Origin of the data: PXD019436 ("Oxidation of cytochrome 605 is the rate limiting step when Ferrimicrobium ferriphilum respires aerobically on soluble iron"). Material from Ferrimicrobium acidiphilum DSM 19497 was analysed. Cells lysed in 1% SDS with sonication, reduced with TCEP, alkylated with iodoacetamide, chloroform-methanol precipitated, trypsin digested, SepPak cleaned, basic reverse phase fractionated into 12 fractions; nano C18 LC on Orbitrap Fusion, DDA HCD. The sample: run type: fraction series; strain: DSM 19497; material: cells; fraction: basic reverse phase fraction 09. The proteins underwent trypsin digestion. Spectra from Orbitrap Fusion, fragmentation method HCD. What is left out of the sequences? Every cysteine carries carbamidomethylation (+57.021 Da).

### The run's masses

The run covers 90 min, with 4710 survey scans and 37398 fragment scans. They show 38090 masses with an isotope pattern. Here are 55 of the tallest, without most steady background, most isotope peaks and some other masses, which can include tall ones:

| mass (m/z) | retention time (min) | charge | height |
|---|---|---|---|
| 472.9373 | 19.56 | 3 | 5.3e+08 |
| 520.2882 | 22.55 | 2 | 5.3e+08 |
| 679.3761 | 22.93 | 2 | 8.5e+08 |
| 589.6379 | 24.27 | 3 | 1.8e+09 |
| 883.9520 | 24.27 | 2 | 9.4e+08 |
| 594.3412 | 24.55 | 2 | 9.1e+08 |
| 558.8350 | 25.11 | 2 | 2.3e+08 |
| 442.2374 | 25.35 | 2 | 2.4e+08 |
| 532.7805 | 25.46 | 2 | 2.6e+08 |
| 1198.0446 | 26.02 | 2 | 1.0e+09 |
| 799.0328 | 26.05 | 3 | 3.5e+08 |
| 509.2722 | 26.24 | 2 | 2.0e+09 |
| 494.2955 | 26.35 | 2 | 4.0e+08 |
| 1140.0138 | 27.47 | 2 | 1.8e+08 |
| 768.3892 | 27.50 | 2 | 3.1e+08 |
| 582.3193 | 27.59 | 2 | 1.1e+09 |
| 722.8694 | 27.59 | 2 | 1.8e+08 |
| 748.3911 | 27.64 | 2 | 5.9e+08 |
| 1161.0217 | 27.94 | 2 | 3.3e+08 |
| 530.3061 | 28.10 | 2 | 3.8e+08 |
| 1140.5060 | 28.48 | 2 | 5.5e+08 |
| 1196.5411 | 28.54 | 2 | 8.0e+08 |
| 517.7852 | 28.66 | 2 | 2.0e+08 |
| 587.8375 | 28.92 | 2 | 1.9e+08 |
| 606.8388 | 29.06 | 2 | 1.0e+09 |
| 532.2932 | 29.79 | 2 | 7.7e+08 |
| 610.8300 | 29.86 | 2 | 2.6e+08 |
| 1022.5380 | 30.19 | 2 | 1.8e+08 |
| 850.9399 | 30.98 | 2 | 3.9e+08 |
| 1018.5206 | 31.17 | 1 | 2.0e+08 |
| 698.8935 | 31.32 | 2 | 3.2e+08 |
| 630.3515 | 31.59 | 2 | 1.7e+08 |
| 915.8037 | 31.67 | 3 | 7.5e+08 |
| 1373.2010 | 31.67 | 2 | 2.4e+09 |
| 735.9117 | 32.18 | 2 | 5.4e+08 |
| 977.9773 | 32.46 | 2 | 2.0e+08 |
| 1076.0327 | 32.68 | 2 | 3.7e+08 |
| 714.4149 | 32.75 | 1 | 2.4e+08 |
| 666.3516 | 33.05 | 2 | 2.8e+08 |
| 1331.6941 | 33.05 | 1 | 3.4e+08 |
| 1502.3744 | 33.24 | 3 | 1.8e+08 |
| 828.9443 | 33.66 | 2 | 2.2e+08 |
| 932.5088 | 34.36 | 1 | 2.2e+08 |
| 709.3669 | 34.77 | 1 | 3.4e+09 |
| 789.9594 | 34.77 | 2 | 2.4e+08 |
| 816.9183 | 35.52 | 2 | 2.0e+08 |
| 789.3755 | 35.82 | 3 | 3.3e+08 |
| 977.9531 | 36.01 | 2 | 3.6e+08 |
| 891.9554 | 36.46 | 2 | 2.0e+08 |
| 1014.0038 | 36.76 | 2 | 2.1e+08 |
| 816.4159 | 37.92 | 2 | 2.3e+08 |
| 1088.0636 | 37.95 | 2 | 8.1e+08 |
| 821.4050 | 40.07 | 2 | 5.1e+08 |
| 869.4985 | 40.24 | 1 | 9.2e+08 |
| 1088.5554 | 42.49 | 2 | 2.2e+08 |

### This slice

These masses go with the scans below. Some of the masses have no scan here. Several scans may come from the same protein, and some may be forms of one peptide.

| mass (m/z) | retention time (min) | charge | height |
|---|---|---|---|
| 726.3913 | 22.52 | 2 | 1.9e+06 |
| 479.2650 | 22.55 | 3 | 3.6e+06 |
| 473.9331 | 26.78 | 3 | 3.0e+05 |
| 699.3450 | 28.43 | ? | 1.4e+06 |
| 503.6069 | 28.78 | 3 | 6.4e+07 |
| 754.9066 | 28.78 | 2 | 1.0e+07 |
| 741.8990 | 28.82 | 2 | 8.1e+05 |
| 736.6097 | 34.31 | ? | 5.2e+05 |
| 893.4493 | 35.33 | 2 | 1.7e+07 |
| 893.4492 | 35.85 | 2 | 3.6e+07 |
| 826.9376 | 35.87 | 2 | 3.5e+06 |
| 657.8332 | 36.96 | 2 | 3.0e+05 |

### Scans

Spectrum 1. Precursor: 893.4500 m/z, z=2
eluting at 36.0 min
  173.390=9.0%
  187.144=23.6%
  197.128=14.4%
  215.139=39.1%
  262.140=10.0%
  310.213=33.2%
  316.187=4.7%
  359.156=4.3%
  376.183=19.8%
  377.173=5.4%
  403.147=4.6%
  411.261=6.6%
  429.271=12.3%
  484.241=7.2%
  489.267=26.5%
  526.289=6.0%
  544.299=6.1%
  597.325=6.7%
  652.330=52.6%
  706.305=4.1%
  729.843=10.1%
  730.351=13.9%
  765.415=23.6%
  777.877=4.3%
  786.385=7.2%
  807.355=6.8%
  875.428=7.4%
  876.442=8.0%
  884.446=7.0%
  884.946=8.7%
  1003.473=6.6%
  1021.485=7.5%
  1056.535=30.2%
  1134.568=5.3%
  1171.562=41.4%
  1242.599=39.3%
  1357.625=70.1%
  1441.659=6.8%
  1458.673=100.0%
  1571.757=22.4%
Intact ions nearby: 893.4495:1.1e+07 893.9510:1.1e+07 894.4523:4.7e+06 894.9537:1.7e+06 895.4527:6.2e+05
Fragment matches: y(2) +DK = 262.140, y(3) +N = 376.183, y(4) +L = 489.267, y(5) +Y = 652.330, y(6) +I = 765.415, y(8) +YQ = 1056.535, y(9) +D = 1171.562, y(10) +A = 1242.599, y(11) +N[Deamidated] = 1357.625, y(12) +T = 1458.673, y(12)²⁺ = 729.843, y(13) +I = 1571.757, y(13)²⁺ = 786.385, b(2) +LT = 215.139, b(4) +IT = 429.271, b(5) +N[Deamidated] = 544.299, b(9) = 1021.485, b(10) +I = 1134.568, y(3)-NH3 = 359.156, y(7)-NH3 = 876.442, y(12)-NH3 = 1441.659, y(13)-NH3²⁺ = 777.877, b(2)-H2O = 197.128, b(3)-H2O = 310.213, b(4)-H2O = 411.261, b(5)-H2O = 526.289, b(6)-H2O = 597.325, b(9)-H2O = 1003.473, a(2) = 187.144, precursor-H2O²⁺ = 884.446, internal TIT = 316.187, internal TN[Deamidated]AD = 403.147, precursor-H2O²⁺ 13C = 884.946
First choice: LTITN[Deamidated]ADYQIYLNDK
Reliability: secure, 99%
Protein: D-alanyl-D-alanine carboxypeptidase (FEAC_08450, A0A0D8FWD0)

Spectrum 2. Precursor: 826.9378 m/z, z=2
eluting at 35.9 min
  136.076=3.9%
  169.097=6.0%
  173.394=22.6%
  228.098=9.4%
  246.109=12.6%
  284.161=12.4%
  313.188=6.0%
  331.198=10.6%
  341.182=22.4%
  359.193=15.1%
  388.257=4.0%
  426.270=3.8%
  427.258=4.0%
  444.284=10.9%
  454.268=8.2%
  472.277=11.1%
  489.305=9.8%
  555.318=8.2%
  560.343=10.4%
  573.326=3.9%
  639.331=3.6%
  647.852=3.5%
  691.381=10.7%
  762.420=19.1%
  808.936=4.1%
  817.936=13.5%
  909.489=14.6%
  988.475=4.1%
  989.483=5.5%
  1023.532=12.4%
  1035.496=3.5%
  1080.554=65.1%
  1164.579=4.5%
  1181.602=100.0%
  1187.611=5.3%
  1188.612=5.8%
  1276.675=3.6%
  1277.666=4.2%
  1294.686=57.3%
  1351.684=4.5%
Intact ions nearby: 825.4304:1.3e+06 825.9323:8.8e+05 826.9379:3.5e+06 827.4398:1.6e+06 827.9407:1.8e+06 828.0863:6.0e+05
Fragment matches: y(3) +QIK = 388.257, y(4) +T = 489.305, y(5) +A = 560.343, y(6) +M = 691.381, y(7) +A = 762.420, y(8) +F = 909.489, y(9) +N = 1023.532, y(10) +G = 1080.554, y(11) +T = 1181.602, y(12) +L = 1294.686, y(12)²⁺ = 647.852, b(3) +TGS = 246.109, b(4) +I = 359.193, b(5) +L = 472.277, b(6) +T = 573.326, b(12) = 1164.579, y(12)-H2O = 1276.675, y(12)-NH3 = 1277.666, y(12)-NH3²⁺ = 639.331, b(3)-H2O = 228.098, b(4)-H2O = 341.182, b(5)-H2O = 454.268, b(6)-H2O = 555.318, a(4) = 331.198, a(5) = 444.284, precursor-H2O²⁺ = 817.936
First choice: TGSILTGNFAMATQIK
Reliability: secure, 99%
Protein: D-alanyl-D-alanine carboxypeptidase (FEAC_08450, A0A0D8FWD0)

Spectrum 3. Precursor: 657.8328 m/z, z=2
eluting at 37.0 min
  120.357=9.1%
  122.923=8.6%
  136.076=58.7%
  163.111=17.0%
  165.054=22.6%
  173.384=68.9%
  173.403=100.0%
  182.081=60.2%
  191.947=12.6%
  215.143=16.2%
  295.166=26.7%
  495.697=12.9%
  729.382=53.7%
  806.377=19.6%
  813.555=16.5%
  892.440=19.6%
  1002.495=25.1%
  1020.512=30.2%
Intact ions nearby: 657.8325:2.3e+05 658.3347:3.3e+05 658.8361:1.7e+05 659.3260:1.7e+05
Fragment matches: y(1) +Y = 182.081, y(2) +I = 295.166, b(2) +LT = 215.143, b(7) = 729.382, b(8) +Y = 892.440, b(9) +Q = 1020.512, b(9)-H2O = 1002.495, Y immonium = 136.076
First choice: LTITNADYQIY
Reliability: secure, 99%
Protein: D-alanyl-D-alanine carboxypeptidase (FEAC_08450, A0A0D8FWD0)

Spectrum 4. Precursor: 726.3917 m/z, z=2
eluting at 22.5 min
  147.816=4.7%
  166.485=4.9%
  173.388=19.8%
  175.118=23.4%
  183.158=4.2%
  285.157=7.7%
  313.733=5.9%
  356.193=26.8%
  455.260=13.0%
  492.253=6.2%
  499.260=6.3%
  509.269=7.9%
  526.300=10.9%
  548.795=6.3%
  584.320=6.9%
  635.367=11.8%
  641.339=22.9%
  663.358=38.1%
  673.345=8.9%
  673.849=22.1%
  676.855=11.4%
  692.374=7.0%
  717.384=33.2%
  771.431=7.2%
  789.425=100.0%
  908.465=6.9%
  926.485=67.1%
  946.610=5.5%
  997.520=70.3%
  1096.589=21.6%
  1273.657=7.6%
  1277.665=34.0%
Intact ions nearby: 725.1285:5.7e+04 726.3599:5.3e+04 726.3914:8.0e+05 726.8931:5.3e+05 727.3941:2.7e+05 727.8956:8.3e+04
Fragment matches: y(1) +R = 175.118, y(3) +VW[Dioxidation] = 492.253, y(5) +SI = 692.374, y(6) +P = 789.425, y(7) +H = 926.485, y(8) +A = 997.520, y(8)²⁺ = 499.260, y(9) +V = 1096.589, y(9)²⁺ = 548.795, y(10)²⁺ +A = 584.320, y(11)²⁺ +N = 641.339, y(12)²⁺ +A = 676.855, b(3) +VAN = 285.157, b(4) +A = 356.193, b(5) +V = 455.260, b(6) +A = 526.300, b(7) +H = 663.358, b(12) = 1277.665, y(7)-H2O = 908.465, b(6)-NH3 = 509.269, a(7) = 635.367, precursor-H2O²⁺ = 717.384
First choice: VANAVAHPSIVW[Dioxidation]R
Reliability: probable, 85%
Protein: D-alanyl-D-alanine carboxypeptidase (FEAC_08450, A0A0D8FWD0)

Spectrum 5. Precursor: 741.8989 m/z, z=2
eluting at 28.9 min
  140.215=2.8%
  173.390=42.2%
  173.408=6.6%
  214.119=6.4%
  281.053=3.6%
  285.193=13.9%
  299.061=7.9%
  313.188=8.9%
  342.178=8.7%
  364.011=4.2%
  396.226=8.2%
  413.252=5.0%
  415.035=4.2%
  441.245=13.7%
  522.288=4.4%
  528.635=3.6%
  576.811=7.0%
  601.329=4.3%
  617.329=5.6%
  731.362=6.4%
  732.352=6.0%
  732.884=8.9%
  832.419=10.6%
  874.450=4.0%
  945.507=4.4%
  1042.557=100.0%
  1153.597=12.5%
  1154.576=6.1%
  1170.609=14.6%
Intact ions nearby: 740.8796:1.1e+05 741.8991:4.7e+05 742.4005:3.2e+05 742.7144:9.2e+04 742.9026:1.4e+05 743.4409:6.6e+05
Fragment matches: y(6) = 617.329, y(7) +N = 731.362, y(8) +T = 832.419, y(9) +L = 945.507, y(10) +P = 1042.557, y(11) +Q = 1170.609, b(3) +VGG = 214.119, b(4) +V = 313.188, b(5) +Q = 441.245, y(11)-NH3 = 1153.597, y(11)-H2O²⁺ = 576.811, a(4) = 285.193, a(5) = 413.252, internal GGVQ = 342.178
First choice: VGGVQPLTNALNDGK
Reliability: secure, 99%
Protein: D-alanyl-D-alanine carboxypeptidase (FEAC_08450, A0A0D8FWD0)

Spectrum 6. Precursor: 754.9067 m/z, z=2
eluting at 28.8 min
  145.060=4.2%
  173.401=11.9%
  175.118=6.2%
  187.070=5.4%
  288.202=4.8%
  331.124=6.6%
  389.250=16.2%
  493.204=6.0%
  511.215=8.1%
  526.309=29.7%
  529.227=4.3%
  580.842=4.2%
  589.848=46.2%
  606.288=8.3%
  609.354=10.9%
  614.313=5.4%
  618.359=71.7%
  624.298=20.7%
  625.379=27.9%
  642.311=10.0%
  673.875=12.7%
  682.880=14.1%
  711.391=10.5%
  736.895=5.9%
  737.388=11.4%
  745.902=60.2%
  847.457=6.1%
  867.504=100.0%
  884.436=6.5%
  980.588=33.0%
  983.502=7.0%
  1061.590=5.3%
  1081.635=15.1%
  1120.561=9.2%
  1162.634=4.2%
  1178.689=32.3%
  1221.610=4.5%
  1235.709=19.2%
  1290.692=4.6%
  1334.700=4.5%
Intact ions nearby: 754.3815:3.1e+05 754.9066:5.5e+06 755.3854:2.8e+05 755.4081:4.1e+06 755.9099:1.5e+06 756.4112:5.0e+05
Fragment matches: y(1) +R = 175.118, y(2) +L = 288.202, y(3) +T = 389.250, y(4) +H = 526.309, y(5) +V = 625.379, y(7) +LE = 867.504, y(8) +L = 980.588, y(9) +T = 1081.635, y(10) +P = 1178.689, y(10)²⁺ = 589.848, y(11) +G = 1235.709, y(11)²⁺ = 618.359, y(12)²⁺ +E = 682.880, y(13)²⁺ +G = 711.391, b(2) +SG = 145.060, b(4) +EG = 331.124, b(6) +PT = 529.227, b(7) +L = 642.311, b(9) +LE = 884.436, b(10) +V = 983.502, b(11) +H = 1120.561, b(12) +T = 1221.610, b(13) +L = 1334.700, y(10)-H2O²⁺ = 580.842, y(11)-H2O²⁺ = 609.354, y(12)-H2O²⁺ = 673.875, b(6)-H2O = 511.215, b(7)-H2O = 624.298, b(8)-H2O = 737.388, a(7) = 614.313, precursor-H2O²⁺ = 745.902, internal GE = 187.070
First choice: SGEGPTLLEVHTLR
Reliability: secure, 99%
Protein: Acetoin:2,6-dichlorophenolindophenol oxidoreductase subunit alpha (acoA1, A0A0D8FWC0)

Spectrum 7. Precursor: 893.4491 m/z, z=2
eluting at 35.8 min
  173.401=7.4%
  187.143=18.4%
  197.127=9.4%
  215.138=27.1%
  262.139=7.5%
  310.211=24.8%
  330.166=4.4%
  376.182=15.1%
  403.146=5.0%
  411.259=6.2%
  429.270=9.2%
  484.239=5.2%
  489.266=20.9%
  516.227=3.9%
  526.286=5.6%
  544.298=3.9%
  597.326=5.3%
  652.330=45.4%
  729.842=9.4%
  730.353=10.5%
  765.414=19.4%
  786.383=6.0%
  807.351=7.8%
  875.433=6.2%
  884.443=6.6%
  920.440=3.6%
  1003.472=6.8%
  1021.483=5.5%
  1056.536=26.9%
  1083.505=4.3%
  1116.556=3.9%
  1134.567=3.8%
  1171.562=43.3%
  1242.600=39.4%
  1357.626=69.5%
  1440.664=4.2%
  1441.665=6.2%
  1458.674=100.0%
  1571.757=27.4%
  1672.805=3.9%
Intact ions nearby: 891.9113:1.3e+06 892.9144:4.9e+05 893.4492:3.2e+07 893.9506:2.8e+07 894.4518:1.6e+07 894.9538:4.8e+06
The same precursor as scan 1 and at about the same time. Recurring here: scan 1's y(8), y(9), y(10), y(11), y(12), y(12)²⁺, y(13) and y(13)²⁺.
Fragment matches: y(2) +DK = 262.139, y(3) +N = 376.182, y(4) +L = 489.266, y(5) +Y = 652.330, y(6) +I = 765.414, y(8) +YQ = 1056.536, y(9) +D = 1171.562, y(10) +A = 1242.600, y(11) +N[Deamidated] = 1357.626, y(12) +T = 1458.674, y(12)²⁺ = 729.842, y(13) +I = 1571.757, y(13)²⁺ = 786.383, y(14) +T = 1672.805, b(2) +LT = 215.138, b(4) +IT = 429.270, b(5) +N[Deamidated] = 544.298, b(9) = 1021.483, b(10) +I = 1134.567, y(12)-H2O = 1440.664, b(2)-H2O = 197.127, b(3)-H2O = 310.211, b(4)-H2O = 411.259, b(5)-H2O = 526.286, b(6)-H2O = 597.326, b(9)-H2O = 1003.472, b(10)-H2O = 1116.556, a(2) = 187.143, precursor-H2O²⁺ = 884.443, internal ITN[Deamidated] = 330.166, internal TN[Deamidated]AD = 403.146, y(12)-H2O 13C = 1441.665
First choice: LTITN[Deamidated]ADYQIYLNDK
Reliability: secure, 99%
Protein: D-alanyl-D-alanine carboxypeptidase (FEAC_08450, A0A0D8FWD0)

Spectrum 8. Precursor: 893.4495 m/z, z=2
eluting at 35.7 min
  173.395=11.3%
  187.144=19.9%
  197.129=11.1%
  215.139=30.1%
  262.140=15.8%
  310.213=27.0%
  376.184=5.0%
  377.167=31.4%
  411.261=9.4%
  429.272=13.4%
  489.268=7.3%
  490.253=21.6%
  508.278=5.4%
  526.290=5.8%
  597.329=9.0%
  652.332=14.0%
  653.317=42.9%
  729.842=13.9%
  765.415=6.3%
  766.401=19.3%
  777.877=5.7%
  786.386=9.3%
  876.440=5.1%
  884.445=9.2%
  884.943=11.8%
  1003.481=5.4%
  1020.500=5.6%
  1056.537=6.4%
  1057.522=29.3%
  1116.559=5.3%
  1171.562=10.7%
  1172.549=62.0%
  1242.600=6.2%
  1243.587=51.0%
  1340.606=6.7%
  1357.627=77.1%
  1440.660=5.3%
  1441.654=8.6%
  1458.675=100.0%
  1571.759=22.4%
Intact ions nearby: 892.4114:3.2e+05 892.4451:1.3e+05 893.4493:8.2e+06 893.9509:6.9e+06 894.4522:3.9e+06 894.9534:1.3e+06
The same precursor as scan 7 and at about the same time. A modification may sit on another residue here, which would move the fragments between the two sites. Shared peaks include that scan's b(2), b(4), y(2), y(11), y(12), y(12)²⁺, y(13) and y(13)²⁺.
Fragment matches: y(2) +DK = 262.140, y(3) +N[Deamidated] = 377.167, y(4) +L = 490.253, y(5) +Y = 653.317, y(6) +I = 766.401, y(8) +YQ = 1057.522, y(9) +D = 1172.549, y(10) +A = 1243.587, y(11) +N = 1357.627, y(12) +T = 1458.675, y(12)²⁺ = 729.842, y(13) +I = 1571.759, y(13)²⁺ = 786.386, b(2) +LT = 215.139, b(4) +IT = 429.272, b(9) = 1020.500, y(7)-H2O = 876.440, y(11)-NH3 = 1340.606, y(12)-H2O = 1440.660, y(12)-NH3 = 1441.654, y(13)-NH3²⁺ = 777.877, b(2)-H2O = 197.129, b(3)-H2O = 310.213, b(4)-H2O = 411.261, b(5)-NH3 = 526.290, b(6)-NH3 = 597.329, b(9)-NH3 = 1003.481, b(10)-NH3 = 1116.559, a(2) = 187.144, precursor-H2O²⁺ = 884.445, precursor-NH3²⁺ = 884.943
First choice: LTITNADYQIYLN[Deamidated]DK
Reliability: probable, 95%
Protein: D-alanyl-D-alanine carboxypeptidase (FEAC_08450, A0A0D8FWD0)

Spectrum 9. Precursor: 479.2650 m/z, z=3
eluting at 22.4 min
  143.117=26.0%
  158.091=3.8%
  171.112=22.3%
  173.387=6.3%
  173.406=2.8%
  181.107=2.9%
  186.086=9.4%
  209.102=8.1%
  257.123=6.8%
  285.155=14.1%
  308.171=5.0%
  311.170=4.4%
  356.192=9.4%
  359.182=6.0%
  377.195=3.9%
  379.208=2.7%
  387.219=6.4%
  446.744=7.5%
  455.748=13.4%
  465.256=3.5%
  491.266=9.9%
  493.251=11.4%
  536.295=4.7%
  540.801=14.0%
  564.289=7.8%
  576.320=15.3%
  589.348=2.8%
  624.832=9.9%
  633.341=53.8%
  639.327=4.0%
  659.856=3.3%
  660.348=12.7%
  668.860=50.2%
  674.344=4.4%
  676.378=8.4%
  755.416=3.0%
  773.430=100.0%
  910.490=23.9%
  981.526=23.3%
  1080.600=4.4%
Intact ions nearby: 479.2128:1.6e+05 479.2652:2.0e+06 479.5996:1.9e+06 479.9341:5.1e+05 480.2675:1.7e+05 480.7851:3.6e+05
Compared with scan 4, the neutral mass is about 16.00 Da lighter. Shared peaks include scan 4's b(3) and b(4). Moved by the same mass, divided by the ion's charge: scan 4's y(5) to 676.378, y(6) to 773.430, y(7) to 910.490, y(8) to 981.526, y(8)²⁺ to 491.266.
Fragment matches: y(2) +W[Oxidation]R = 377.195, y(4) +IV = 589.348, y(5) +S = 676.378, y(6) +P = 773.430, y(6)²⁺ = 387.219, y(7) +H = 910.490, y(7)²⁺ = 455.748, y(8) +A = 981.526, y(8)²⁺ = 491.266, y(9) +V = 1080.600, y(9)²⁺ = 540.801, y(10)²⁺ +A = 576.320, y(11)²⁺ +N = 633.341, y(12)²⁺ +A = 668.860, b(2) +VA = 171.112, b(3) +N = 285.155, b(4) +A = 356.192, y(1)-NH3 = 158.091, y(2)-H2O = 359.182, y(6)-H2O = 755.416, y(7)-H2O²⁺ = 446.744, y(11)-NH3²⁺ = 624.832, y(12)-H2O²⁺ = 659.856, y(12)-NH3²⁺ = 660.348, a(2) = 143.117, internal AH-CO = 181.107, internal AN = 186.086, internal AH = 209.102, internal ANA = 257.123, internal VAH = 308.171, internal AVAH = 379.208
First choice: VANAVAHPSIVW[Oxidation]R
Reliability: favoured, 75%
Protein: D-alanyl-D-alanine carboxypeptidase (FEAC_08450, A0A0D8FWD0), if the peptide is right

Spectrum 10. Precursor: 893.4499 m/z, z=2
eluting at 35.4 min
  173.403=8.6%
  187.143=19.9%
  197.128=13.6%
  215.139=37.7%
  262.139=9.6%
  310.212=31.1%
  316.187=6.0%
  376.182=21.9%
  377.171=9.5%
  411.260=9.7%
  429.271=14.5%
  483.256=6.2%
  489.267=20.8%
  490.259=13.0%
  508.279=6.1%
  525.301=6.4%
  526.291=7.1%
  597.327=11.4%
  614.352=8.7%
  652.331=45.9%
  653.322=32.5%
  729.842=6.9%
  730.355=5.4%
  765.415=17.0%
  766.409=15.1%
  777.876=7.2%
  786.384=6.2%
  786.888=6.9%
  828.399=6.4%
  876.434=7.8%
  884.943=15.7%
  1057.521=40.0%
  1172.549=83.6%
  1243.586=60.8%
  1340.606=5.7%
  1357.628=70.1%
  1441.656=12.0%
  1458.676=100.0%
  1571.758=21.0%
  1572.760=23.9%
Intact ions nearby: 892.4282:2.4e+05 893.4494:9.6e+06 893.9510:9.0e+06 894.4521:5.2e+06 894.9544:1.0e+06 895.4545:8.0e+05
The same precursor as scan 1. A modification may sit on another residue here, which would move the fragments between the two sites. Recurring here: that scan's y(4), y(5), y(6), y(11), y(12), y(12)²⁺, y(13) and y(13)²⁺.
Fragment matches: y(2) +DK = 262.139, y(3) +N = 376.182, y(4) +L = 489.267, y(5) +Y = 652.331, y(6) +I = 765.415, y(8) +YQ[Deamidated] = 1057.521, y(9) +D = 1172.549, y(10) +A = 1243.586, y(11) +N = 1357.628, y(12) +T = 1458.676, y(12)²⁺ = 729.842, y(13) +I = 1571.758, y(13)²⁺ = 786.384, b(2) +LT = 215.139, b(4) +IT = 429.271, b(6) +NA = 614.352, y(11)-NH3 = 1340.606, y(12)-NH3 = 1441.656, y(13)-NH3²⁺ = 777.876, y(14)-NH3²⁺ = 828.399, b(2)-H2O = 197.128, b(3)-H2O = 310.212, b(4)-H2O = 411.260, b(5)-H2O = 525.301, b(5)-NH3 = 526.291, b(6)-NH3 = 597.327, a(2) = 187.143, precursor-NH3²⁺ = 884.943, internal TIT = 316.187, y(13)²⁺ 13C = 786.888, y(13) 13C = 1572.760
First choice: LTITNADYQ[Deamidated]IYLNDK
Reliability: probable, 95%
Protein: D-alanyl-D-alanine carboxypeptidase (FEAC_08450, A0A0D8FWD0)

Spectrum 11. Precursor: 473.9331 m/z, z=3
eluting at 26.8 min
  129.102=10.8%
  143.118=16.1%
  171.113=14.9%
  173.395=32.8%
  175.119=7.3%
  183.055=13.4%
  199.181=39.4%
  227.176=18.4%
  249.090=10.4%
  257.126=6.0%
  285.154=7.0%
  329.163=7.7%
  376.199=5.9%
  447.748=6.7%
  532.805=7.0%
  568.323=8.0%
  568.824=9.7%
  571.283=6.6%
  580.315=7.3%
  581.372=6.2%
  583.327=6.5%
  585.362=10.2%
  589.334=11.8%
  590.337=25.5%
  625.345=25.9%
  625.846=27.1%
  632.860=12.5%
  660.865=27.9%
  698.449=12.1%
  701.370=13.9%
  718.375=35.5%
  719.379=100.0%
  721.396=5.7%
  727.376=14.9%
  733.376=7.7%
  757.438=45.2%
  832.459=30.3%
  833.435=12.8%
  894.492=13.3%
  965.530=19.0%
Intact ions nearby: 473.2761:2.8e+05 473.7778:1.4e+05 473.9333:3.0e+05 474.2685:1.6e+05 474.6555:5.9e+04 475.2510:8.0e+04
Relative to scan 4, the neutral mass is about 31.99 Da lighter. The peaks in common include scan 4's b(3) and y(1). Shifted by that mass, divided by the ion's charge: scan 4's y(6) to 757.438, y(7) to 894.492, y(8) to 965.530, y(9)²⁺ to 532.805, y(10)²⁺ to 568.323.
Fragment matches: y(1) +R = 175.119, y(6) = 757.438, y(7) +H = 894.492, y(7)²⁺ = 447.748, y(8) +A = 965.530, y(9)²⁺ +V = 532.805, y(10)²⁺ +A = 568.323, y(11)²⁺ +N = 625.345, y(12)²⁺ +A = 660.865, b(2) +VA = 171.113, b(3) +N = 285.154, a(2) = 143.118, internal ANA = 257.126, internal PSIVW = 583.327, y(10)²⁺ 13C = 568.824, y(11)²⁺ 13C = 625.846
First choice: VANAVAHPSIVWR
Reliability: secure, 99%
Protein: D-alanyl-D-alanine carboxypeptidase (FEAC_08450, A0A0D8FWD0)

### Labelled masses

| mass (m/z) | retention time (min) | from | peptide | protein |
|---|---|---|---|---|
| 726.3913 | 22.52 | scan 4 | VANAVAHPSIVW[Dioxidation]R | D-alanyl-D-alanine carboxypeptidase (A0A0D8FWD0) |
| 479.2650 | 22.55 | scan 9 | VANAVAHPSIVW[Oxidation]R (uncertain) | D-alanyl-D-alanine carboxypeptidase (A0A0D8FWD0), if the peptide is right |
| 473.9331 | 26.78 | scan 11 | VANAVAHPSIVWR | D-alanyl-D-alanine carboxypeptidase (A0A0D8FWD0) |
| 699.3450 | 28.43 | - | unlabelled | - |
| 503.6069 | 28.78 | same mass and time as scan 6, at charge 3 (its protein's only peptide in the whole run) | SGEGPTLLEVHTLR | acoA1 (rests on one peptide) |
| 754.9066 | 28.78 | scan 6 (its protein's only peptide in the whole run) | SGEGPTLLEVHTLR | acoA1 (rests on one peptide) |
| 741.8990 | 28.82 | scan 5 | VGGVQPLTNALNDGK | D-alanyl-D-alanine carboxypeptidase (A0A0D8FWD0) |
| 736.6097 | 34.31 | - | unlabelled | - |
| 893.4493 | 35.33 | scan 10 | LTITNADYQ[Deamidated]IYLNDK | D-alanyl-D-alanine carboxypeptidase (A0A0D8FWD0) |
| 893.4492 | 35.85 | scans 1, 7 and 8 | LTITN[Deamidated]ADYQIYLNDK | D-alanyl-D-alanine carboxypeptidase (A0A0D8FWD0) |
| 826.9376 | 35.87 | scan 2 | TGSILTGNFAMATQIK | D-alanyl-D-alanine carboxypeptidase (A0A0D8FWD0) |
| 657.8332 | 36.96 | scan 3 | LTITNADYQIY | D-alanyl-D-alanine carboxypeptidase (A0A0D8FWD0) |

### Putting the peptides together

- Scans 1, 2, 3, 4, 5, 7, 8, 10 and 11: 5 peptides of D-alanyl-D-alanine carboxypeptidase (FEAC_08450, A0A0D8FWD0). These scans cover residues 130-144, 273-288, 303-317 and 405-417 of its 421 residues. Scan 9 may belong here too.